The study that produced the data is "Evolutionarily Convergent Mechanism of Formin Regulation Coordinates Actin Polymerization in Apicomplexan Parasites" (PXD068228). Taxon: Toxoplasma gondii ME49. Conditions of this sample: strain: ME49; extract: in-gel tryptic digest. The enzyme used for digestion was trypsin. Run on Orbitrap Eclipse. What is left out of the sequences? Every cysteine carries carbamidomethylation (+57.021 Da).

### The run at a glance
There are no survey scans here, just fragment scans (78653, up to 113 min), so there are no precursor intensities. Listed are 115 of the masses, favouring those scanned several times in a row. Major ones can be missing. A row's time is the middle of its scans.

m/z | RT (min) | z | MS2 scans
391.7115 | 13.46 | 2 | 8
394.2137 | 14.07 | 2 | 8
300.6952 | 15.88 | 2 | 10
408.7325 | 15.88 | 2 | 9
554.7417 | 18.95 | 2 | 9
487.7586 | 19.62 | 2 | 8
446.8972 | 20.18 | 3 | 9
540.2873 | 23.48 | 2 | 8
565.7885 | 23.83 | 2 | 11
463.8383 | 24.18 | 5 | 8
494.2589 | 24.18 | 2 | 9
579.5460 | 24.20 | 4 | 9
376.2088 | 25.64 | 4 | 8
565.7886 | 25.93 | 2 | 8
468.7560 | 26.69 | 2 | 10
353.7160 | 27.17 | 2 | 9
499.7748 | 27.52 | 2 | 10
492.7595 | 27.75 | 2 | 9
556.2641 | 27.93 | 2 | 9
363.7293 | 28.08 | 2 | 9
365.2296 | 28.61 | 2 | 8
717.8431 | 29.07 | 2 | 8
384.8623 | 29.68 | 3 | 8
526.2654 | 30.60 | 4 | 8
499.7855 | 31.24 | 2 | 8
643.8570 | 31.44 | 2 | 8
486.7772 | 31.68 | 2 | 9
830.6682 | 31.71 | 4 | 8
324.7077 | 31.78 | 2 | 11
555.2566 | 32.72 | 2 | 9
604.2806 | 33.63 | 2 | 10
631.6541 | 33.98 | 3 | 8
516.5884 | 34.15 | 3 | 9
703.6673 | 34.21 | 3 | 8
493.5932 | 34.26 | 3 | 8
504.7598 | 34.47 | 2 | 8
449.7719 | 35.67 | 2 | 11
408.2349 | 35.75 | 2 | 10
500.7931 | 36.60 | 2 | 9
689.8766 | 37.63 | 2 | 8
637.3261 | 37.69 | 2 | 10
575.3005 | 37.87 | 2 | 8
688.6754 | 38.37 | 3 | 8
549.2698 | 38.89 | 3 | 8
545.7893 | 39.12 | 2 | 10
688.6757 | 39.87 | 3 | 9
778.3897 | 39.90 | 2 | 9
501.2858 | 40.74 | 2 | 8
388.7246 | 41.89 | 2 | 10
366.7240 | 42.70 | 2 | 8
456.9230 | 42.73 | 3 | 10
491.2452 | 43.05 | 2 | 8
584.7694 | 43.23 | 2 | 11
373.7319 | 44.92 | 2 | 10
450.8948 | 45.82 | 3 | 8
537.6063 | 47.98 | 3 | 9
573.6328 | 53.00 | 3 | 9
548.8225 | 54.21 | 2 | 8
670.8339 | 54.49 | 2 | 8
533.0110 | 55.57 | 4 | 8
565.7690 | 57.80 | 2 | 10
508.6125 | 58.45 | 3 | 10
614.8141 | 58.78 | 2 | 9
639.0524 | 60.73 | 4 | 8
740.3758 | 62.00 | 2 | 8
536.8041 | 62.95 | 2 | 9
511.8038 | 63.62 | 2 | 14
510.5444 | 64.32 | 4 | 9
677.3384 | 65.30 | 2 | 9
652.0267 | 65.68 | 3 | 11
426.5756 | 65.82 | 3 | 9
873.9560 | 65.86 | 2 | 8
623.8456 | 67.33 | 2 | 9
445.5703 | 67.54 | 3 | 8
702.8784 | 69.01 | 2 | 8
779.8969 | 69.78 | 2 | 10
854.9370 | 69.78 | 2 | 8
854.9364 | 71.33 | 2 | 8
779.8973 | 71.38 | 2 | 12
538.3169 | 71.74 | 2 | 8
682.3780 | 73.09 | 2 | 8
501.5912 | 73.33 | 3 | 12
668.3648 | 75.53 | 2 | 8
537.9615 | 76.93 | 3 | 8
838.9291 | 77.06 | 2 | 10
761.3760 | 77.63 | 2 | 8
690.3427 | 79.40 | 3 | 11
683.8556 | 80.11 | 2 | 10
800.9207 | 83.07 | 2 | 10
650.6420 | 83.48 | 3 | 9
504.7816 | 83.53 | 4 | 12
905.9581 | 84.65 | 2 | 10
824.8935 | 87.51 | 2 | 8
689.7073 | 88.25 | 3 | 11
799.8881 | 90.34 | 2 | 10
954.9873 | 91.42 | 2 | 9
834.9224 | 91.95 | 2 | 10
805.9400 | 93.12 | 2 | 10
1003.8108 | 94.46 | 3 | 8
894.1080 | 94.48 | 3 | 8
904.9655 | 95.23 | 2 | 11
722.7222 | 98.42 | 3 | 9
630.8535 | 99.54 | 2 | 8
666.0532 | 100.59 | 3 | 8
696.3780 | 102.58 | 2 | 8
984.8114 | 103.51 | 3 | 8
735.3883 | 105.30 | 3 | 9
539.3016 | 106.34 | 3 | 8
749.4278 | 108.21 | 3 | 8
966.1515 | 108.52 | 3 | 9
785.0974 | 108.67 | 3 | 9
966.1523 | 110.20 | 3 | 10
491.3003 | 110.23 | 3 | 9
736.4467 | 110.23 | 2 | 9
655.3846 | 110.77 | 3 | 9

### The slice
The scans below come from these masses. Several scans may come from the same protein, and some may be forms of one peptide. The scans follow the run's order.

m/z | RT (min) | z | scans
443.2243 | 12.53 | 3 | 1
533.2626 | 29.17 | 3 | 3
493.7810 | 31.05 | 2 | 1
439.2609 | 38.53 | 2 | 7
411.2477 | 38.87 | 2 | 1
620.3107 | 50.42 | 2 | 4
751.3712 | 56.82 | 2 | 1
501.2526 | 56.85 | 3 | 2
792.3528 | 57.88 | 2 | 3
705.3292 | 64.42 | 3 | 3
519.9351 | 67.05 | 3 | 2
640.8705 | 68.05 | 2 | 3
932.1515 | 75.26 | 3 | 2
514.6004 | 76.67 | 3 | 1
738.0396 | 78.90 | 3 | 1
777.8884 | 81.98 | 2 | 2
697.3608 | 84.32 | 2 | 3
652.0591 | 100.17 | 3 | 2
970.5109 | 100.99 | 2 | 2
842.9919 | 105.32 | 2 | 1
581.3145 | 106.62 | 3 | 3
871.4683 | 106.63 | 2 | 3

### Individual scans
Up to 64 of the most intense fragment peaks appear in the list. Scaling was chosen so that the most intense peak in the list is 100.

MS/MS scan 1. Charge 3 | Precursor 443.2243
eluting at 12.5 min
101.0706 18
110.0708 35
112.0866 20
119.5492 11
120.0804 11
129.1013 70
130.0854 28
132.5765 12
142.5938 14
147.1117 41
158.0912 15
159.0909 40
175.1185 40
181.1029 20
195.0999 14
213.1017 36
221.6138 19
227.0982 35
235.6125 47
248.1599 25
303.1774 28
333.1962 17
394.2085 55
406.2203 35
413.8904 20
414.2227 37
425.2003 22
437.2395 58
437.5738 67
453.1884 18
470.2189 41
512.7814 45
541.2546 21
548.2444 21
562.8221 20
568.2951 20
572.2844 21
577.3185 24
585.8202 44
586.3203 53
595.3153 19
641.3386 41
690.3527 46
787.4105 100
Annotation: immonium Q 101.0706, immonium H 110.0708, y1-H2O 129.1013, y1-NH3 130.0854, y1 147.1117, immonium W 159.0909, b4-NH3(2+) 227.0982, b4(2+) 235.6125, y2 333.1962, y6(2+) 394.2085, b4-CH4SO 406.2203, b8-H2O(2+) 425.2003, b4-NH3 453.1884, b4 470.2189, b5 541.2546, y4-NH3 572.2844, y5 690.3527, y6 787.4105
Candidate sequences:
- KGM[+15.9949]HAPTQQWK - confident, 99%
From: Nuclease and tudor domain-containing protein (SND1, A0A125YS68)

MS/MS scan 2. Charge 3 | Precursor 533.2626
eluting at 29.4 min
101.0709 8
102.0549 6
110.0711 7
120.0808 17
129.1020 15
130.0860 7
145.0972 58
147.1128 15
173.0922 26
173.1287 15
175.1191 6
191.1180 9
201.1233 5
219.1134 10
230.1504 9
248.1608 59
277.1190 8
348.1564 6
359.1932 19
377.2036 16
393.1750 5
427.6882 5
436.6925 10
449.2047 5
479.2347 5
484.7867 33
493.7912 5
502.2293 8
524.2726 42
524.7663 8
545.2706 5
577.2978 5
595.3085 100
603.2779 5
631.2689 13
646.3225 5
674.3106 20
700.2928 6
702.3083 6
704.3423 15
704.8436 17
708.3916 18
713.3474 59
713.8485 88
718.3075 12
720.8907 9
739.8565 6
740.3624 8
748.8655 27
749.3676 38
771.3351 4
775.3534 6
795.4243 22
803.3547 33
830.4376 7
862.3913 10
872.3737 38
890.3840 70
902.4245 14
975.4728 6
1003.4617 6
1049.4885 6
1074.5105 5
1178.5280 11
Annotation: immonium E 102.0549, immonium F 120.0808, y1-H2O 129.1020, y1-NH3 130.0860, a2 145.0972, y1 147.1128, b2 173.0922, int. SI-CO 173.1287, int. AF-CO 191.1180, int. SI 201.1233, int. AF 219.1134, y2-H2O 230.1504, y2 248.1608, int. FE 277.1190, int. AFE 348.1564, y3-H2O 359.1932, y3 377.2036, b7-H2O(2+) 393.1750, b8-H2O(2+) 436.6925, int. AFET 449.2047, int. SREE 502.2293, y4 524.2726, b5 545.2706, y5-H2O 577.2978, y5 595.3085, b6 674.3106, y12-H2O(2+) 704.3423, y12-H2O(2+) iso1 704.8436, y6 708.3916, y12(2+) 713.3474, y12(2+) iso1 713.8485, y13-H2O(2+) 739.8565, y13-H2O(2+) iso1 740.3624, y13(2+) 748.8655, y13(2+) iso1 749.3676, a7 775.3534, y7 795.4243, b7 803.3547, a8 862.3913, b8-H2O 872.3737, b8 890.3840, a9 975.4728, b9 1003.4617, b10 1074.5105
Candidate sequences:
- TASREEESIAFETK - confident, 99%
From: Nuclease and tudor domain-containing protein (SND1, A0A125YS68)

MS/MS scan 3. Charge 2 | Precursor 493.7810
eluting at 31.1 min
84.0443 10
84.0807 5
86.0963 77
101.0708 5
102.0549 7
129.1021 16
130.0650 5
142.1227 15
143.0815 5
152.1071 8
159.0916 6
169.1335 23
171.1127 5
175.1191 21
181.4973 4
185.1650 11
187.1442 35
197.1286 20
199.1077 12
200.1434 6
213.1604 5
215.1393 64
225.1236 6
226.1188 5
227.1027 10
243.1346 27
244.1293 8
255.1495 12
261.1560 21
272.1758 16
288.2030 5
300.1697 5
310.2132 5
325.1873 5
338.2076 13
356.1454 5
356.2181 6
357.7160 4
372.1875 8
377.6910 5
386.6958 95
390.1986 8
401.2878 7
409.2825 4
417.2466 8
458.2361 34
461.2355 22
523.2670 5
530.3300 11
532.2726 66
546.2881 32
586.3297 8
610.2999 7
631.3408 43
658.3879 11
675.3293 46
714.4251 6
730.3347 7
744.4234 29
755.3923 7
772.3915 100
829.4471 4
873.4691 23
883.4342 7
Annotation: immonium E-H2O 84.0443, immonium K-NH3 84.0807, immonium L/I 86.0963, a1 102.0549, y1-H2O 129.1021, a2 215.1393, b2-H2O 225.1236, b2 243.1346, y2-NH3 244.1293, y2 261.1560, b3-H2O 338.2076, b3 356.2181, y3-H2O 372.1875, y3 390.1986, y4 461.2355, y5 532.2726, y6 631.3408, y7 744.4234
Candidate sequences:
- ELLVAAENK - confident, 99%
From: Nuclease and tudor domain-containing protein (SND1, A0A125YS68)

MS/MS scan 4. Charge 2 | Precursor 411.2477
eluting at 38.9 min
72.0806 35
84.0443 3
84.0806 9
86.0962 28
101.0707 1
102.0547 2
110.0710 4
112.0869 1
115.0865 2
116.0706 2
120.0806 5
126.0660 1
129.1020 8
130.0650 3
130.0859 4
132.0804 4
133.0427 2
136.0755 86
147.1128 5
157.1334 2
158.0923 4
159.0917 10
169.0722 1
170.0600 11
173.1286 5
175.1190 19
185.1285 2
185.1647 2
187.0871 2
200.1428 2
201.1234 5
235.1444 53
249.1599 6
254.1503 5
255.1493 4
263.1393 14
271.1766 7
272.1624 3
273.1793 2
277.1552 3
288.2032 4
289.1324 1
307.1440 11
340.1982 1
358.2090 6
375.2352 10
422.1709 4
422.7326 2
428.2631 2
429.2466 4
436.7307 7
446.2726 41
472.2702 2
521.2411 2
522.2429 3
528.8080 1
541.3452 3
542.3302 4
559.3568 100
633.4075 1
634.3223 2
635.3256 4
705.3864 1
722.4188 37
Annotation: immonium V 72.0806, immonium L/I 86.0962, immonium R-NH3 112.0869, immonium Y 136.0755, int. LA-CO 157.1334, y1-NH3 158.0923, int. SI-CO 173.1286, y1 175.1190, int. LA 185.1285, int. SI 201.1234, a2 235.1444, int. YL-CO 249.1599, int. LAS-H2O 254.1503, b2 263.1393, y2-NH3 271.1766, int. LAS 272.1624, int. YL 277.1552, y2 288.2032, b3-H2O 358.2090, y3 375.2352, y4-H2O 428.2631, b4-H2O 429.2466, y4 446.2726, y5-H2O 541.3452, y5-NH3 542.3302, y5 559.3568, y6-NH3 705.3864, y6 722.4188
Candidate sequences:
- VYLASIR - confident, 99%
From: Nuclease and tudor domain-containing protein (SND1, A0A125YS68)

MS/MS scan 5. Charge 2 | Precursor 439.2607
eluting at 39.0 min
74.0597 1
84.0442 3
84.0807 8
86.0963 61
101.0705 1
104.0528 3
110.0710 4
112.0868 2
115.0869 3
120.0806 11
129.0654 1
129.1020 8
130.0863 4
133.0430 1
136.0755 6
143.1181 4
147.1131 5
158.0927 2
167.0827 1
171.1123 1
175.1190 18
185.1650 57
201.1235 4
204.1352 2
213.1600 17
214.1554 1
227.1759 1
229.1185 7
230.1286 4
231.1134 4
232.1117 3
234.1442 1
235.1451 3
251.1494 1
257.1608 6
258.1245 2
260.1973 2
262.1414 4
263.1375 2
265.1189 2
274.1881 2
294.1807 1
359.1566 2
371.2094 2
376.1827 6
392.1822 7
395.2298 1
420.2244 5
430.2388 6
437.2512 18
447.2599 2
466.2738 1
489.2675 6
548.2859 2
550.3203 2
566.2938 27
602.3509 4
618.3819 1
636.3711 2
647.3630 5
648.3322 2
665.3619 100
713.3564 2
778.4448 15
Annotation: immonium E-H2O 84.0442, immonium L/I 86.0963, immonium R-NH3 112.0868, immonium Y 136.0755, y1-NH3 158.0927, y1 175.1190, a2 185.1650, int. VE-CO 201.1235, b2 213.1600, int. VE 229.1185, int. YV-CO 235.1451, y2-NH3 257.1608, int. YV 263.1375, y2 274.1881, int. VEY 392.1822, y3-NH3 420.2244, y3 437.2512, y4-H2O 548.2859, y4 566.2938, y5-NH3 648.3322, y5 665.3619, y6 778.4448
Candidate sequences:
- VIVEYVR - confident, 99%
From: Nuclease and tudor domain-containing protein (SND1, A0A125YS68)

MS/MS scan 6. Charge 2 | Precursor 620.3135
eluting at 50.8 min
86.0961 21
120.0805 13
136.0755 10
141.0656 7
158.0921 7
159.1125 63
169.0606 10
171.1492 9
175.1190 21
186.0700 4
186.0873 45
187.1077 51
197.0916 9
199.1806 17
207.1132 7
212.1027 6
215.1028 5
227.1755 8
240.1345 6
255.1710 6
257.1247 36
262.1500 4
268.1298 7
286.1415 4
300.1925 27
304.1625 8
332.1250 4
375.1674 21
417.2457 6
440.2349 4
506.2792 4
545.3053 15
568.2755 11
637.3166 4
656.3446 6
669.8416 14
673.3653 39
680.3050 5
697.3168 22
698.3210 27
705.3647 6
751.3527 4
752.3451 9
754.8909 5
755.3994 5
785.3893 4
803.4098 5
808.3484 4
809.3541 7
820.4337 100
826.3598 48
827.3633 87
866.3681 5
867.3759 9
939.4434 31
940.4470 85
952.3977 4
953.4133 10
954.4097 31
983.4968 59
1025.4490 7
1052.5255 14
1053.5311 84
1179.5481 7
Annotation: immonium L/I 86.0961, immonium F 120.0805, immonium Y 136.0755, a2 158.0921, b2-NH3 169.0606, y1 175.1190, b2 186.0873, b3 257.1247, y2 304.1625, y3 417.2457, y4 545.3053, y5 673.3653, y6-NH3 803.4098, y6 820.4337, y7 983.4968
Candidate sequences:
- ANAYFQQLER - probable, 90%
From: Nuclease and tudor domain-containing protein (SND1, A0A125YS68)
Likely co-fragmented peptide: SVLLEEETYR, 2+, precursor 619.82. Ions: b2 187.1077, b3 300.1925, y4 568.2755, y5 697.3168, y6 826.3598, y7 939.4434, y8 1052.5255

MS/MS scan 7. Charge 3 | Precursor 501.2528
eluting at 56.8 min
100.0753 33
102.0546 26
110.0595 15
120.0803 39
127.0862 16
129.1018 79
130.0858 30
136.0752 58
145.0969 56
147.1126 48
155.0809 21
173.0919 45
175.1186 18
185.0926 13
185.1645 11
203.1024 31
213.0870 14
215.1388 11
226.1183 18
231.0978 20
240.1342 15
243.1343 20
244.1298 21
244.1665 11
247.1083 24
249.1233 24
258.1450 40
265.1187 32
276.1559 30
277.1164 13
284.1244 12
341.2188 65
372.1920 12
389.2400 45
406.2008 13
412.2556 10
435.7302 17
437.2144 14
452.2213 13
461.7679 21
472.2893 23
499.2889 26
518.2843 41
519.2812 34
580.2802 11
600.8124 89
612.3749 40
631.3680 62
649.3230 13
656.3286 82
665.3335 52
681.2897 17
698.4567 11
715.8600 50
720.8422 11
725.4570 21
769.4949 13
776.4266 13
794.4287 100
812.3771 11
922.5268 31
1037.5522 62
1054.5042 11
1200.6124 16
Annotation: immonium E 102.0546, y1-H2O 129.1018, y1-NH3 130.0858, immonium Y 136.0752, a2 145.0969, y1 147.1126, b2-H2O 155.0809, b2 173.0919, int. TE-CO 203.1024, int. TE-H2O 213.0870, int. LE-CO 215.1388, int. TE 231.0978, int. LE 243.1343, int. DK 244.1298, y2-H2O 258.1450, y2 276.1559, b3-H2O 284.1244, y3 389.2400, int. YLE 406.2008, y7(2+) 461.7679, y4 518.2843, y8(2+) 519.2812, y9(2+) 600.8124, y5 631.3680, y10-H2O(2+) 656.3286, y10(2+) 665.3335, y11(2+) 715.8600, y6-H2O 776.4266, y6 794.4287, y7 922.5268, y8 1037.5522, y9 1200.6124
Candidate sequences:
- ATEYDKYLELEK - confident, 99%
From: Nuclease and tudor domain-containing protein (SND1, A0A125YS68)
Likely co-fragmented peptide: EFILSAPPK, 2+, precursor 501.29. Ions: y2 244.1665, b2 277.1164, y3 341.2188, y4 412.2556, y5 499.2889, y6 612.3749, y7 725.4570

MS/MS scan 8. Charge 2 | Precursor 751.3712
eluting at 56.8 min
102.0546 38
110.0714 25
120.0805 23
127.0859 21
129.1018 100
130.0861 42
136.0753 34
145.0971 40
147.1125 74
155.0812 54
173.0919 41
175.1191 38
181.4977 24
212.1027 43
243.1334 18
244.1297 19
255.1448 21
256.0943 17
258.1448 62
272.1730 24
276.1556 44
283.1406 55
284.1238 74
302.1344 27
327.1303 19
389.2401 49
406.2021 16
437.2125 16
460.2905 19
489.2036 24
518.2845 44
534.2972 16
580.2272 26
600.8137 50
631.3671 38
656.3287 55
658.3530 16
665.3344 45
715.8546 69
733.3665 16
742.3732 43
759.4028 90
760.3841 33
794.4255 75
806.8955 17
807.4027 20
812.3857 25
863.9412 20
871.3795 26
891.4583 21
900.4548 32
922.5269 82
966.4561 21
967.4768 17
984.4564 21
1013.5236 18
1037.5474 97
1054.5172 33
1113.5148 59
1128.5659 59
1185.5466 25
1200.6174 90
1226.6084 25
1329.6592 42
Same neutral mass as scan 7, at another charge and at about the same time. Shared peaks include scan 7's y5, y6, y7, y8, y9, y9(2+), y10(2+) and y11(2+).
Annotation: immonium E 102.0546, y1-H2O 129.1018, y1-NH3 130.0861, immonium Y 136.0753, a2 145.0971, y1 147.1125, b2-H2O 155.0812, b2 173.0919, int. LE 243.1334, int. DK 244.1297, y2-H2O 258.1448, y2 276.1556, b3-H2O 284.1238, b3 302.1344, y3 389.2401, y4 518.2845, int. KYLE 534.2972, b5 580.2272, y9(2+) 600.8137, y5 631.3671, y10-H2O(2+) 656.3287, y10(2+) 665.3344, y11(2+) 715.8546, precursor-H2O(2+) 742.3732, y6 794.4255, b7 871.3795, y7 922.5269, b8-H2O 966.4561, b8 984.4564, y8 1037.5474, b9 1113.5148, y9 1200.6174, b10 1226.6084, y10 1329.6592
Candidate sequences:
- ATEYDKYLELEK - probable, 90%
From: Nuclease and tudor domain-containing protein (SND1, A0A125YS68)

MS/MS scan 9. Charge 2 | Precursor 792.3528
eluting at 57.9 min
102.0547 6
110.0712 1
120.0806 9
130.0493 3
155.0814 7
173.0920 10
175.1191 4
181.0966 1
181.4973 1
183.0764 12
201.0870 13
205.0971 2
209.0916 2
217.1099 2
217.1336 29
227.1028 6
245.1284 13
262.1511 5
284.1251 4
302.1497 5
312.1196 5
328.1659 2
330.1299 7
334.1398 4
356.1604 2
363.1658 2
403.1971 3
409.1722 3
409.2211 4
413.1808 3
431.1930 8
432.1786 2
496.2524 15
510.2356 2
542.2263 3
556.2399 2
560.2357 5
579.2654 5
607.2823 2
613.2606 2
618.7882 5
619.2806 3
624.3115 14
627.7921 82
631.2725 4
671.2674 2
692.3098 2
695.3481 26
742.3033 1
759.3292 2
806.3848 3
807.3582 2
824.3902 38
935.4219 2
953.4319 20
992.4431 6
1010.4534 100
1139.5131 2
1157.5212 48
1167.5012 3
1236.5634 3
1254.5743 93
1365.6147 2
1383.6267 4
Annotation: a1 102.0547, immonium F 120.0806, a2 173.0920, y1 175.1191, b2-H2O 183.0764, b2 201.0870, int. FG 205.0971, int. EP-H2O 209.0916, int. PF-CO 217.1336, int. EP 227.1028, int. PF 245.1284, y2 262.1511, int. PFG 302.1497, b3-H2O 312.1196, b3 330.1299, int. FGE 334.1398, int. QSF 363.1658, b4-H2O 409.1722, y3 409.2211, int. EPFG 431.1930, y4 496.2524, b5-H2O 556.2399, int. PFGEE 560.2357, y10(2+) 579.2654, y5-NH3 607.2823, b6-H2O 613.2606, y11-H2O(2+) 618.7882, y11-NH3(2+) 619.2806, y5 624.3115, y11(2+) 627.7921, b6 631.2725, y12(2+) 692.3098, y6 695.3481, b7-H2O 742.3033, y7-H2O 806.3848, y7-NH3 807.3582, y7 824.3902, y8-H2O 935.4219, y8 953.4319, y9-H2O 992.4431, y9 1010.4534, y10-H2O 1139.5131, y10 1157.5212, y11-H2O 1236.5634, y11 1254.5743, y12-H2O 1365.6147, y12 1383.6267
Candidate sequences:
- EAEPFGEEAQSFSR - confident, 99%
From: Nuclease and tudor domain-containing protein (SND1, A0A125YS68)

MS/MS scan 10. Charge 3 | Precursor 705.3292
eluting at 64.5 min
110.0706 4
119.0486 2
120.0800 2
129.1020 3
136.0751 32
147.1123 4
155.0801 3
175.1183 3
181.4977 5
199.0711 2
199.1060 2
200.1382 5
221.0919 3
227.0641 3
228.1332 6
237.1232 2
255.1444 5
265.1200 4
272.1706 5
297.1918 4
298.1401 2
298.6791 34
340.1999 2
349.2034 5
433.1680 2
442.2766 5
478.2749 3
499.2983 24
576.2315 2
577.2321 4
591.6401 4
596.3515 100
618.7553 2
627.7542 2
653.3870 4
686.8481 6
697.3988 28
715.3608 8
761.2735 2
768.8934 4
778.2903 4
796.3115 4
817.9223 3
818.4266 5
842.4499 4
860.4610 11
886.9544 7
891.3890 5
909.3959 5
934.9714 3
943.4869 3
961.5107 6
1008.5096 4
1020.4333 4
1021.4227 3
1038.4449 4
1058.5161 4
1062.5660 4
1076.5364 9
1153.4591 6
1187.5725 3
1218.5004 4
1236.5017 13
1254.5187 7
Annotation: immonium Y 136.0751, int. PG 155.0801, y1 175.1183, int. TP 199.1060, int. NL-CO 200.1382, b2 221.0919, int. NL 228.1332, int. TY-CO 237.1232, y2-NH3 255.1444, int. TY 265.1200, y2 272.1706, y6(2+) 298.6791, y7-H2O(2+) 340.1999, y7(2+) 349.2034, b4-H2O 433.1680, y4 442.2766, y5 499.2983, y6 596.3515, y7 697.3988, b8 796.3115, y8-H2O 842.4499, y8 860.4610, b9-H2O 891.3890, b9 909.3959, y9 961.5107, b10-H2O 1020.4333, b10 1038.4449, y10-H2O 1058.5161, y10 1076.5364, b11 1153.4591, y11-H2O 1187.5725, b12-H2O 1236.5017, b12 1254.5187
Candidate sequences:
- YGTEGSSNLEDTYTPGGLPR - confident, 99%
From: Nuclease and tudor domain-containing protein (SND1, A0A125YS68)

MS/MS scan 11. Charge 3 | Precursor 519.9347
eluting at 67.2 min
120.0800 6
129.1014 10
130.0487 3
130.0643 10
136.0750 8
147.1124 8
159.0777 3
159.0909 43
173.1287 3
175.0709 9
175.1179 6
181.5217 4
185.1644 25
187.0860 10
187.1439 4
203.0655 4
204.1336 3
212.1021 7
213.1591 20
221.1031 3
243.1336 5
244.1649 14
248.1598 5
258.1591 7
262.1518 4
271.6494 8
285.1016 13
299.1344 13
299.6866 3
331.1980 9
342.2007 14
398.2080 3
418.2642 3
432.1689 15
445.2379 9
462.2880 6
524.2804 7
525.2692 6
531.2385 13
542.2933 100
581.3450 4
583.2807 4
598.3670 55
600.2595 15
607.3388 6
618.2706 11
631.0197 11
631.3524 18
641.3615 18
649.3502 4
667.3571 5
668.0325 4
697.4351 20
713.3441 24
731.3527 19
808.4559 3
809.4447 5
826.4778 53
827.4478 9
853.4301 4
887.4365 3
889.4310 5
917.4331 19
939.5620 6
Annotation: immonium F 120.0800, y1-H2O 129.1014, y1 147.1124, immonium W 159.0909, int. PN 212.1021, b2-CH4SO 221.1031, y2 244.1649, y5(2+) 271.6494, b2 285.1016, int. PNS 299.1344, y3 331.1980, b3 432.1689, y4 445.2379, y5-H2O 524.2804, y5-NH3 525.2692, b4 531.2385, y5 542.2933, b5-H2O 600.2595, b5 618.2706, y6 641.3615, b6-CH4SO 667.3571, b6-H2O 713.3441, b6 731.3527, y7 827.4478, b7-CH4SO 853.4301, b7 917.4331
Candidate sequences:
- M[+15.9949]HFVSLWVPNSPK - confident, 99%
From: Nuclease and tudor domain-containing protein (SND1, A0A125YS68)
Likely co-fragmented peptide: VLEVPNIVR, 2+, precursor 519.82. Ions: y1 175.1179, b2 213.1591, b3 342.2007, y5 598.3670, y6 697.4351, y7 826.4778, y8 939.5620

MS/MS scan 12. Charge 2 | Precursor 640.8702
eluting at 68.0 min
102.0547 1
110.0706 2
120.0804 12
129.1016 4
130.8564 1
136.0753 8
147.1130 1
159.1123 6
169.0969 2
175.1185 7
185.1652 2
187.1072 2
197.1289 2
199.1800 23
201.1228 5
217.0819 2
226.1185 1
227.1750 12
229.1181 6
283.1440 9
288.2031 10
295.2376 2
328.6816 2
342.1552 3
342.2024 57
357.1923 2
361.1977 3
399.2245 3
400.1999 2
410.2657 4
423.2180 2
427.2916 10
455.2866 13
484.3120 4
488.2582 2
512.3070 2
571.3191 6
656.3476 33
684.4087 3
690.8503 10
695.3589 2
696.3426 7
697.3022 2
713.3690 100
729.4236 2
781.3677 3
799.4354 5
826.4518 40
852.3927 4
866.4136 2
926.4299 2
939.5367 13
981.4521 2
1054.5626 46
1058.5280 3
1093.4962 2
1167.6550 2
Annotation: int. PA 169.0969, y1 175.1185, a2 199.1800, int. ID-CO 201.1228, int. GPA 226.1185, b2 227.1750, int. ID 229.1181, y6(2+) 328.6816, b3 342.2024, y7(2+) 357.1923, int. DLLG 399.2245, a4 427.2916, b4 455.2866, y4 488.2582, y6 656.3476, y7-NH3 696.3426, y7 713.3690, y8 826.4518, y9 939.5367, y10 1054.5626, y11 1167.6550
Candidate sequences:
- IIDLLGPANAQR - confident, 99%
From: Nuclease and tudor domain-containing protein (SND1, A0A125YS68)

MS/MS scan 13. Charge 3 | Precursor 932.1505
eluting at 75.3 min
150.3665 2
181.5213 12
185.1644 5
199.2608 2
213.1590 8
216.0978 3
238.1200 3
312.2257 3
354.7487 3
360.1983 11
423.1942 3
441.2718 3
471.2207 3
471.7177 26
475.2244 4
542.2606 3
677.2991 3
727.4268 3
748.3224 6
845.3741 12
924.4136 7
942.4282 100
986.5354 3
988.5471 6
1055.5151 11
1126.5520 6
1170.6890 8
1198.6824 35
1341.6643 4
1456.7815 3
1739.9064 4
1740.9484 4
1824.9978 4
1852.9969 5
Annotation: a2 185.1644, b2 213.1590, int. ASG 216.0978, y4(2+) 238.1200, b3 312.2257, y3 360.1983, y8(2+) 423.1942, b4 441.2718, int. PSASGA 471.2207, y9(2+) 471.7177, y4 475.2244, y7 748.3224, y8 845.3741, y9-H2O 924.4136, y9 942.4282, b8 988.5471, y10 1055.5151, y11 1126.5520, a10 1170.6890, b10 1198.6824, b17 1739.9064, b18 1852.9969
Candidate sequences:
- VIVEYVREPLPSASGAALPPASDDQGR - confident, 99%
From: Nuclease and tudor domain-containing protein (SND1, A0A125YS68)

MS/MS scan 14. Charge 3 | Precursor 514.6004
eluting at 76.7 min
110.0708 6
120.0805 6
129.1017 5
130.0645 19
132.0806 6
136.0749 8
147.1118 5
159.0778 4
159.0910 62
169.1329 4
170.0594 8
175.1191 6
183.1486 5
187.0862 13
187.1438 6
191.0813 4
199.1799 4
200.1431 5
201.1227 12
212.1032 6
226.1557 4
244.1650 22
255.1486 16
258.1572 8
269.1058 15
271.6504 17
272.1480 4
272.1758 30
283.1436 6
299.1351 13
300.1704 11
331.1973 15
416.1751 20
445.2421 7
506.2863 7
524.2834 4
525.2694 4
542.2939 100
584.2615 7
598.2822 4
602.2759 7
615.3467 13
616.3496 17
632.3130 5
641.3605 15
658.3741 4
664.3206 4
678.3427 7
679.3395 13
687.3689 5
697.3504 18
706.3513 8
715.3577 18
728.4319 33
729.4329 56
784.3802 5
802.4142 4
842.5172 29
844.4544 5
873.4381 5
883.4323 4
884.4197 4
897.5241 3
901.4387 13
Against scan 11, the neutral mass is about 16.00 Da lighter. The peaks in common include that scan's y1, y2, y3, y4, y5, y5(2+) and y6. Shifted by that mass: that scan's b2 to 269.1058, b3 to 416.1751, b5 to 602.2759, b6 to 715.3577, b7 to 901.4387.
Annotation: immonium H 110.0708, immonium F 120.0805, y1-H2O 129.1017, y1 147.1118, immonium W 159.0910, int. SL 201.1227, int. PN 212.1032, y2-H2O 226.1557, y2 244.1650, b2 269.1058, y5(2+) 271.6504, int. LW-CO 272.1758, int. PNS 299.1351, int. LW 300.1704, y3 331.1973, b3 416.1751, y4 445.2421, y5-H2O 524.2834, y5-NH3 525.2694, y5 542.2939, b5-H2O 584.2615, b5 602.2759, y6 641.3605, a6 687.3689, b6-H2O 697.3504, b6 715.3577, a7 873.4381, b7-H2O 883.4323, b7 901.4387
Candidate sequences:
- MHFVSLWVPNSPK - probable, 90%
From: Nuclease and tudor domain-containing protein (SND1, A0A125YS68)

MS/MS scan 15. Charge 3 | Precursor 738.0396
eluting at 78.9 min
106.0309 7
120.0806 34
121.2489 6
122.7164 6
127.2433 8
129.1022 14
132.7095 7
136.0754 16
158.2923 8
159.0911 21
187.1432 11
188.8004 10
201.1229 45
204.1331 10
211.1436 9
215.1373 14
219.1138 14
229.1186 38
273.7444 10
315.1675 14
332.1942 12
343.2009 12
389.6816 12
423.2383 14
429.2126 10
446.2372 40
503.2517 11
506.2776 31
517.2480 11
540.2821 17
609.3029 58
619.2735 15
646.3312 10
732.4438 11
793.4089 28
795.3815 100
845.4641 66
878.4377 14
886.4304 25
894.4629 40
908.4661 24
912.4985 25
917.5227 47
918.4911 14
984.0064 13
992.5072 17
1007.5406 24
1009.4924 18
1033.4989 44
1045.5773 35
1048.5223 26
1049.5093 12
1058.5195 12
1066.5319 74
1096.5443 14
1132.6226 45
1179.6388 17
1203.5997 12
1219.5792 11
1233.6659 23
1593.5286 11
Annotation: immonium F 120.0806, y1-H2O 129.1022, immonium Y 136.0754, immonium W 159.0911, a2 201.1229, y2 204.1331, b2 229.1186, y3-NH3 315.1675, y3 332.1942, int. VDK 343.2009, y6-NH3(2+) 389.6816, y4-NH3 429.2126, y4 446.2372, b10(2+) 517.2480, y5 609.3029, b15-H2O(2+) 793.4089, y6 795.3815, b9 886.4304, y7 908.4661, y18(2+) 992.5072, b10 1033.4989, y9-H2O 1048.5223, y9-NH3 1049.5093, y9 1066.5319, b12 1203.5997
Candidate sequences:
- VESVDKGGNFIGTLWYNQGK - confident, 99%
From: Nuclease and tudor domain-containing protein (SND1, A0A125YS68)

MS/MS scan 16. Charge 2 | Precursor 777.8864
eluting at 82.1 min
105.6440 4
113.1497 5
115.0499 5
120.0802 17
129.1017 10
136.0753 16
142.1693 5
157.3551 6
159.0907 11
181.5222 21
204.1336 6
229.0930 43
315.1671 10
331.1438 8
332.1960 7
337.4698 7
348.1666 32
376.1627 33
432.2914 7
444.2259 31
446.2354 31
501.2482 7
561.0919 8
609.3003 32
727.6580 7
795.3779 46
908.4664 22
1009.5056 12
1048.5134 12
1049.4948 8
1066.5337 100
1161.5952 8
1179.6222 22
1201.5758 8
Compared with scan 15, this peptide measures about 657.34 Da lighter. The peaks in common include that scan's y2, y3, y4, y5, y6, y7 and y9. Moved by the same mass: that scan's b9 to 229.0930 (b3 here), b10 to 376.1627 (b4 here).
Annotation: b2 115.0499, immonium F 120.0802, y1-H2O 129.1017, immonium Y 136.0753, immonium W 159.0907, y2 204.1336, b3 229.0930, y3-NH3 315.1671, y3 332.1960, a4 348.1666, b4 376.1627, y4 446.2354, y5 609.3003, y6 795.3779, y7 908.4664, y8 1009.5056, y9-H2O 1048.5134, y9-NH3 1049.4948, y9 1066.5337, y10-H2O 1161.5952, y10 1179.6222
Candidate sequences:
- GGNFIGTLWYNQGK - confident, 99%
From: Nuclease and tudor domain-containing protein (SND1, A0A125YS68)

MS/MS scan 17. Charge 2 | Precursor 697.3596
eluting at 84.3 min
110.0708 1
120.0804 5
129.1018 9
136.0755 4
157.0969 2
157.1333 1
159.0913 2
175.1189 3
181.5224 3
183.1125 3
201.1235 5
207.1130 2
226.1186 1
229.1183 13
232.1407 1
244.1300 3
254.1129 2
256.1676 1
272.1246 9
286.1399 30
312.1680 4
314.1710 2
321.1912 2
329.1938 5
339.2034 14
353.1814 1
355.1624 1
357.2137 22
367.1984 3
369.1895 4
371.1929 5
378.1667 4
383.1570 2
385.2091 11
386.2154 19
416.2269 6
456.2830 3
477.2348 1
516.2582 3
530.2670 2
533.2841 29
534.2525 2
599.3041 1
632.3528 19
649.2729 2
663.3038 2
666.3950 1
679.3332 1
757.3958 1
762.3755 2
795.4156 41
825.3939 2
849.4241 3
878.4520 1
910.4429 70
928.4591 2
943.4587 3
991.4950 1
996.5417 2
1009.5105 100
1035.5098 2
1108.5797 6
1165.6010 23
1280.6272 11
Annotation: immonium F 120.0804, int. GV-CO 129.1018, immonium Y 136.0755, int. GV 157.0969, y1 175.1189, a2 201.1235, b2 229.1183, y2 232.1407, int. GVV 256.1676, int. DGV 272.1246, b3 286.1399, y3-NH3 312.1680, int. VVD 314.1710, y3 329.1938, a4 357.2137, b4-H2O 367.1984, y4-NH3 369.1895, int. DGVV 371.1929, int. VDY 378.1667, b4 385.2091, y4 386.2154, int. VVDY 477.2348, y5-NH3 516.2582, y5 533.2841, b6 599.3041, y6 632.3528, y7 795.4156, y8 910.4429, y9-H2O 991.4950, y9 1009.5105, y10 1108.5797, y11 1165.6010, y12 1280.6272
Candidate sequences:
- LDGVVDYVFGPGR - confident, 99%
From: Nuclease and tudor domain-containing protein (SND1, A0A125YS68)

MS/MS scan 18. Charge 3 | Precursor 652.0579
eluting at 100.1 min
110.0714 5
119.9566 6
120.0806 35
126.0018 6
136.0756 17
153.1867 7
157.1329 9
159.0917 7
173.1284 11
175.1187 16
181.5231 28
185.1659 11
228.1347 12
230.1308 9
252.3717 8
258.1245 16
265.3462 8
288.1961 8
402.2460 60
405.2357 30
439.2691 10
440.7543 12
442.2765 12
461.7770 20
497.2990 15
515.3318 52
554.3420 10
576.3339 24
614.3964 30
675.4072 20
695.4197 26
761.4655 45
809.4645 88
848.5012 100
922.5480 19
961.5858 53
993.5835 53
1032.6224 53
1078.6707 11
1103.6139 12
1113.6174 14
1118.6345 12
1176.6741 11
Annotation: immonium F 120.0806, y1 175.1187, int. NI 228.1347, y4 402.2460, b7(2+) 405.2357, b8(2+) 461.7770, b9(2+) 497.2990, y5 515.3318, y6 614.3964, b6 695.4197, y7 761.4655, b7 809.4645, y8 848.5012, b8 922.5480, y9 961.5858, b9 993.5835, y10 1032.6224, b11-NH3 1176.6741
Candidate sequences:
- IRIPSQNIAISFVLGGIR - confident, 99%
From: Nuclease and tudor domain-containing protein (SND1, A0A125YS68)

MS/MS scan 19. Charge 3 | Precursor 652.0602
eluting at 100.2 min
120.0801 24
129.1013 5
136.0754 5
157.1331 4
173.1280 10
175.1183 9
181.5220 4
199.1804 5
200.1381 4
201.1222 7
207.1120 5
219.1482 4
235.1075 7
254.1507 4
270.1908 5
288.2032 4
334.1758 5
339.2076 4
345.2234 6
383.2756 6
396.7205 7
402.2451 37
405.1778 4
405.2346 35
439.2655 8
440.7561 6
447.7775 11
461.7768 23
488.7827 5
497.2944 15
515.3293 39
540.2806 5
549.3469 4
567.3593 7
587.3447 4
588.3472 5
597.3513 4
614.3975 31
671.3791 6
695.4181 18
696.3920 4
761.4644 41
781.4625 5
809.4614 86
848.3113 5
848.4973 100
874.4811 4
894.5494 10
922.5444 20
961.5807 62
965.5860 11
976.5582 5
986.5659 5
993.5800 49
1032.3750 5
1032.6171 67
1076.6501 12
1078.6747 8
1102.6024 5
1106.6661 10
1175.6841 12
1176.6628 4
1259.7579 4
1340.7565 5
Same precursor as scan 18 and at about the same time. The peaks in common include that scan's y1, y4, y5, y6, y7, y8, y9 and y10.
Annotation: immonium F 120.0801, int. IS-CO 173.1280, y1 175.1183, int. IS 201.1222, int. SF-CO 207.1120, int. SF 235.1075, b2 270.1908, y2 288.2032, int. SFV 334.1758, b6-H2O(2+) 339.2076, y3 345.2234, b3 383.2756, b7-NH3(2+) 396.7205, y4 402.2451, b7(2+) 405.2346, b8(2+) 461.7768, b9-NH3(2+) 488.7827, b9(2+) 497.2944, y5 515.3293, b5-H2O 549.3469, b5 567.3593, b11-H2O(2+) 588.3472, b11(2+) 597.3513, y6 614.3975, b6 695.4181, y7 761.4644, a7 781.4625, b7 809.4614, y8 848.4973, a8 894.5494, b8 922.5444, y9 961.5807, a9 965.5860, b9-NH3 976.5582, b9 993.5800, y10 1032.6171, a10 1078.6747, b10 1106.6661, b11-H2O 1175.6841, b11-NH3 1176.6628, b12 1340.7565
Candidate sequences:
- IRIPSQNIAISFVLGGIR - confident, 99%
From: Nuclease and tudor domain-containing protein (SND1, A0A125YS68)

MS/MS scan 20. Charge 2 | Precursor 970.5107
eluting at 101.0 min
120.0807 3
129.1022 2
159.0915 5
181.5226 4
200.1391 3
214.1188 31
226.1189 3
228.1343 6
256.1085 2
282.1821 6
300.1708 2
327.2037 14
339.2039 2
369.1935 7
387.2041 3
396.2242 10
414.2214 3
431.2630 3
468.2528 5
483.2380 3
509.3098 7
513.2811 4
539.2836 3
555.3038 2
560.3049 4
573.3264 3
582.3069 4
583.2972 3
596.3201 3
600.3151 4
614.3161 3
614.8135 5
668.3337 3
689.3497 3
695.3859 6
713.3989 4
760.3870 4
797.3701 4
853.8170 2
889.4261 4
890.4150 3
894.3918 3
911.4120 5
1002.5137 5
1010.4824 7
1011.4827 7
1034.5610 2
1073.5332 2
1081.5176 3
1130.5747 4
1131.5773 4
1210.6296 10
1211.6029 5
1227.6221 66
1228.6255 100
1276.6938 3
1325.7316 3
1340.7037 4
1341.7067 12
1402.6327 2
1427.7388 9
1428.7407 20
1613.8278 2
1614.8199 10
Annotation: y1-H2O 129.1022, immonium W 159.0915, y2-H2O 200.1391, b2 214.1188, int. PGA 226.1189, b3 327.2037, int. LPGA 339.2039, int. IWS-H2O 369.1935, int. IWS 387.2041, y4 431.2630, b4 513.2811, int. PGALEA 539.2836, y5 560.3049, b5-H2O 582.3069, b5 600.3151, y12(2+) 614.3161, y6 689.3497, b6-H2O 695.3859, b6 713.3989, y7 760.3870, y8 889.4261, y9 1002.5137, b10-NH3 1034.5610, y11 1130.5747, y11 iso1 1131.5773, y12 1227.6221, y13 1340.7037, y14 1427.7388, y15 1613.8278
Candidate sequences:
- VNIWSLPGALEAEENVAK - confident, 99%
From: Nuclease and tudor domain-containing protein (SND1, A0A125YS68)

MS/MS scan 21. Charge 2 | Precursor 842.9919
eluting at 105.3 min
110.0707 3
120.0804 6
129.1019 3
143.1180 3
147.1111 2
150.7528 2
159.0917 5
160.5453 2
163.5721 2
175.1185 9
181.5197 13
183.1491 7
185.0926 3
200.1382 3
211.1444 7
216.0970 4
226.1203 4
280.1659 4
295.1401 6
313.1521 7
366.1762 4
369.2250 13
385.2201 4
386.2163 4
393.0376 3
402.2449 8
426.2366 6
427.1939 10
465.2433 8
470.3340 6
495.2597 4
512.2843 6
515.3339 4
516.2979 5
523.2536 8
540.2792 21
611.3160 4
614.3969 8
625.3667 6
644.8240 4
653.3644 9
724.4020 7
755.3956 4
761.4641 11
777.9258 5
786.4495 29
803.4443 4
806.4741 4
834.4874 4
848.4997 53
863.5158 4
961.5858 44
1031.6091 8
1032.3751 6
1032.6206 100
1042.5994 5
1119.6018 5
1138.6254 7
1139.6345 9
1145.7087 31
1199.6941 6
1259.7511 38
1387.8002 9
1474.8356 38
Against scan 18, the neutral mass is about 269.18 Da lighter. Recurring here: scan 18's y1, y4, y5, y6, y7, y8, y9 and y10. Shifted by that mass: scan 18's b6 to 426.2366 (b4 here), b7 to 540.2792 (b5 here), b8 to 653.3644 (b6 here), b9 to 724.4020 (b7 here).
Annotation: immonium F 120.0804, y1 175.1185, a2 183.1491, int. PS 185.0926, b2 211.1444, int. SQ 216.0970, b3-H2O 280.1659, int. PSQ-H2O 295.1401, int. PSQ 313.1521, y4-NH3 385.2201, y4 402.2449, b4 426.2366, int. PSQN 427.1939, a5 512.2843, y5 515.3339, b5-NH3 523.2536, b5 540.2792, int. PSQNIA 611.3160, y6 614.3969, a6 625.3667, b6 653.3644, b7 724.4020, y7 761.4641, y15-NH3(2+) 777.9258, y15(2+) 786.4495, precursor-NH3(2+) 834.4874, y8 848.4997, y9 961.5858, y10 1032.6206, y11 1145.7087, y12 1259.7511, y13 1387.8002, y14 1474.8356
Candidate sequences:
- IPSQNIAISFVLGGIR - confident, 99%
From: Nuclease and tudor domain-containing protein (SND1, A0A125YS68)

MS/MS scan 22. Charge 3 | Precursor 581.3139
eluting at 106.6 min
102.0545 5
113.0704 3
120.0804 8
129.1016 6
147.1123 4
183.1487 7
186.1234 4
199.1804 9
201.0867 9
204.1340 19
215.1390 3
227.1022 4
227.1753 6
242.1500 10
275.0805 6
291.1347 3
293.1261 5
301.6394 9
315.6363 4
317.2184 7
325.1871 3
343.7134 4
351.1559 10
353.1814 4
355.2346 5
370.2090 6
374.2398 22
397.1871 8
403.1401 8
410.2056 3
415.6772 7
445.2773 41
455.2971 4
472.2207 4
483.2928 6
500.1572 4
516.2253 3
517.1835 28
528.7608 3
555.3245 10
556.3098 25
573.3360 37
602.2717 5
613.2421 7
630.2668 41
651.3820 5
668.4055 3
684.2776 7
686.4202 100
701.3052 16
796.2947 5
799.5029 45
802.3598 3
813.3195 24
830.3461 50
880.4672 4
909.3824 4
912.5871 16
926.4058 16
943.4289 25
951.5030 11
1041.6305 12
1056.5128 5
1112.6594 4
Annotation: immonium E 102.0545, y1-H2O 129.1016, y1 147.1123, y2-H2O 186.1234, int. LI-CO 199.1804, int. AE 201.0867, y2 204.1340, int. LI 227.1753, int. LQ 242.1500, b2 275.0805, y3 317.2184, y7(2+) 343.7134, int. ILQ 355.2346, int. LQAG 370.2090, y4 374.2398, b3 403.1401, y5 445.2773, b4-NH3 500.1572, int. CQNI 516.2253, b4 517.1835, y6-NH3 556.3098, y6 573.3360, a5 602.2717, b5-NH3 613.2421, b5 630.2668, b6-NH3 684.2776, y7 686.4202, b6 701.3052, y8 799.5029, b7-NH3 813.3195, b7 830.3461, y9 912.5871, b8-NH3 926.4058, b8 943.4289, y10 1041.6305, b9 1056.5128, y11 1112.6594
Candidate sequences:
- NCQNIAELILQAGLGK - confident, 99%
From: Nuclease and tudor domain-containing protein (SND1, A0A125YS68)

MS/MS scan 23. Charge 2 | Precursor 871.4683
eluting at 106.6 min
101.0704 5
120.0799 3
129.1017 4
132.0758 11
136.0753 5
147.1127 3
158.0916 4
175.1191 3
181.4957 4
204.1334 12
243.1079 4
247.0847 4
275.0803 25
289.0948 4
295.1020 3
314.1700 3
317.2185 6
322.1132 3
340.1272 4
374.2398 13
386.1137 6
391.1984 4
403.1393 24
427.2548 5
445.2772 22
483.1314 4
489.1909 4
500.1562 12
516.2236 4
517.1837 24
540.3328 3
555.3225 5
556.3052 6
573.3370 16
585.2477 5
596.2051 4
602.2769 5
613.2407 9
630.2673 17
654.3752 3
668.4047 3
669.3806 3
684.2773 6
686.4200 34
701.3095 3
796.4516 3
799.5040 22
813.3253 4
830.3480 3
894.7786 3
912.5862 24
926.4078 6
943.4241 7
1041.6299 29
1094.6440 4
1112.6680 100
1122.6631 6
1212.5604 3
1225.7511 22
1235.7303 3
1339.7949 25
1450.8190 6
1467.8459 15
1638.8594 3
The same neutral mass as scan 22, in a different charge state and at about the same time. Recurring here: scan 22's y4, y5, y6, y7, y8, y9, y10 and y11.
Annotation: immonium Q 101.0704, y1-H2O 129.1017, y1 147.1127, y2 204.1334, int. QN 243.1079, a2 247.0847, b2 275.0803, int. CQ 289.0948, int. IAE 314.1700, y3 317.2185, y4 374.2398, b3-NH3 386.1137, b3 403.1393, int. IAEL 427.2548, y5 445.2772, a4 489.1909, b4-NH3 500.1562, int. CQNI 516.2236, b4 517.1837, y6-NH3 556.3052, y6 573.3370, b5-NH3 613.2407, b5 630.2673, b6-NH3 684.2773, y7 686.4200, b6 701.3095, y8 799.5040, b7-NH3 813.3253, b7 830.3480, y9 912.5862, b8-NH3 926.4078, b8 943.4241, y10 1041.6299, y11 1112.6680, y12 1225.7511, y13 1339.7949, y14-NH3 1450.8190, y14 1467.8459
Candidate sequences:
- NCQNIAELILQAGLGK - confident, 99%
From: Nuclease and tudor domain-containing protein (SND1, A0A125YS68)

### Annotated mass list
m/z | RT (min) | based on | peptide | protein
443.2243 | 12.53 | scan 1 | KGM[+15.9949]HAPTQQWK | SND1
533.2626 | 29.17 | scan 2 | TASREEESIAFETK | SND1
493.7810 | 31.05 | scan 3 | ELLVAAENK | SND1
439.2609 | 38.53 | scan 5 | VIVEYVR | SND1
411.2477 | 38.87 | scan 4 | VYLASIR | SND1
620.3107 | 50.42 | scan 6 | ANAYFQQLER | SND1
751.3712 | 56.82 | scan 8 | ATEYDKYLELEK | SND1
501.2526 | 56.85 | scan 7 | ATEYDKYLELEK | SND1
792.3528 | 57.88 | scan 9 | EAEPFGEEAQSFSR | SND1
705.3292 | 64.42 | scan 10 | YGTEGSSNLEDTYTPGGLPR | SND1
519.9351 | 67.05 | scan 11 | M[+15.9949]HFVSLWVPNSPK | SND1
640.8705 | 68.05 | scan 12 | IIDLLGPANAQR | SND1
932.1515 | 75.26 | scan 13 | VIVEYVREPLPSASGAALPPASDDQGR | SND1
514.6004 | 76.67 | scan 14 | MHFVSLWVPNSPK | SND1
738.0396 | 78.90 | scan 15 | VESVDKGGNFIGTLWYNQGK | SND1
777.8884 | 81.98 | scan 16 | GGNFIGTLWYNQGK | SND1
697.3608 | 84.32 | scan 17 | LDGVVDYVFGPGR | SND1
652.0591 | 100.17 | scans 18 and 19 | IRIPSQNIAISFVLGGIR | SND1
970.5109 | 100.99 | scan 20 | VNIWSLPGALEAEENVAK | SND1
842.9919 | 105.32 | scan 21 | IPSQNIAISFVLGGIR | SND1
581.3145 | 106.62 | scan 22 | NCQNIAELILQAGLGK | SND1
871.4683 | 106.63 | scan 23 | NCQNIAELILQAGLGK | SND1

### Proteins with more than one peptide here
- Scans 1, 2, 3, 4, 5, 6, 7, 8, 9, 10, 11, 12, 13, 14, 15, 16, 17, 18, 19, 20, 21, 22 and 23: 19 peptides of Nuclease and tudor domain-containing protein (SND1, A0A125YS68). These scans cover residues 359-365, 375-388, 402-441, 450-465, 476-487, 494-504, 508-529, 533-545, 548-565, 587-600, 612-631, 658-666, 672-689 and 731-750 of its 941 residues.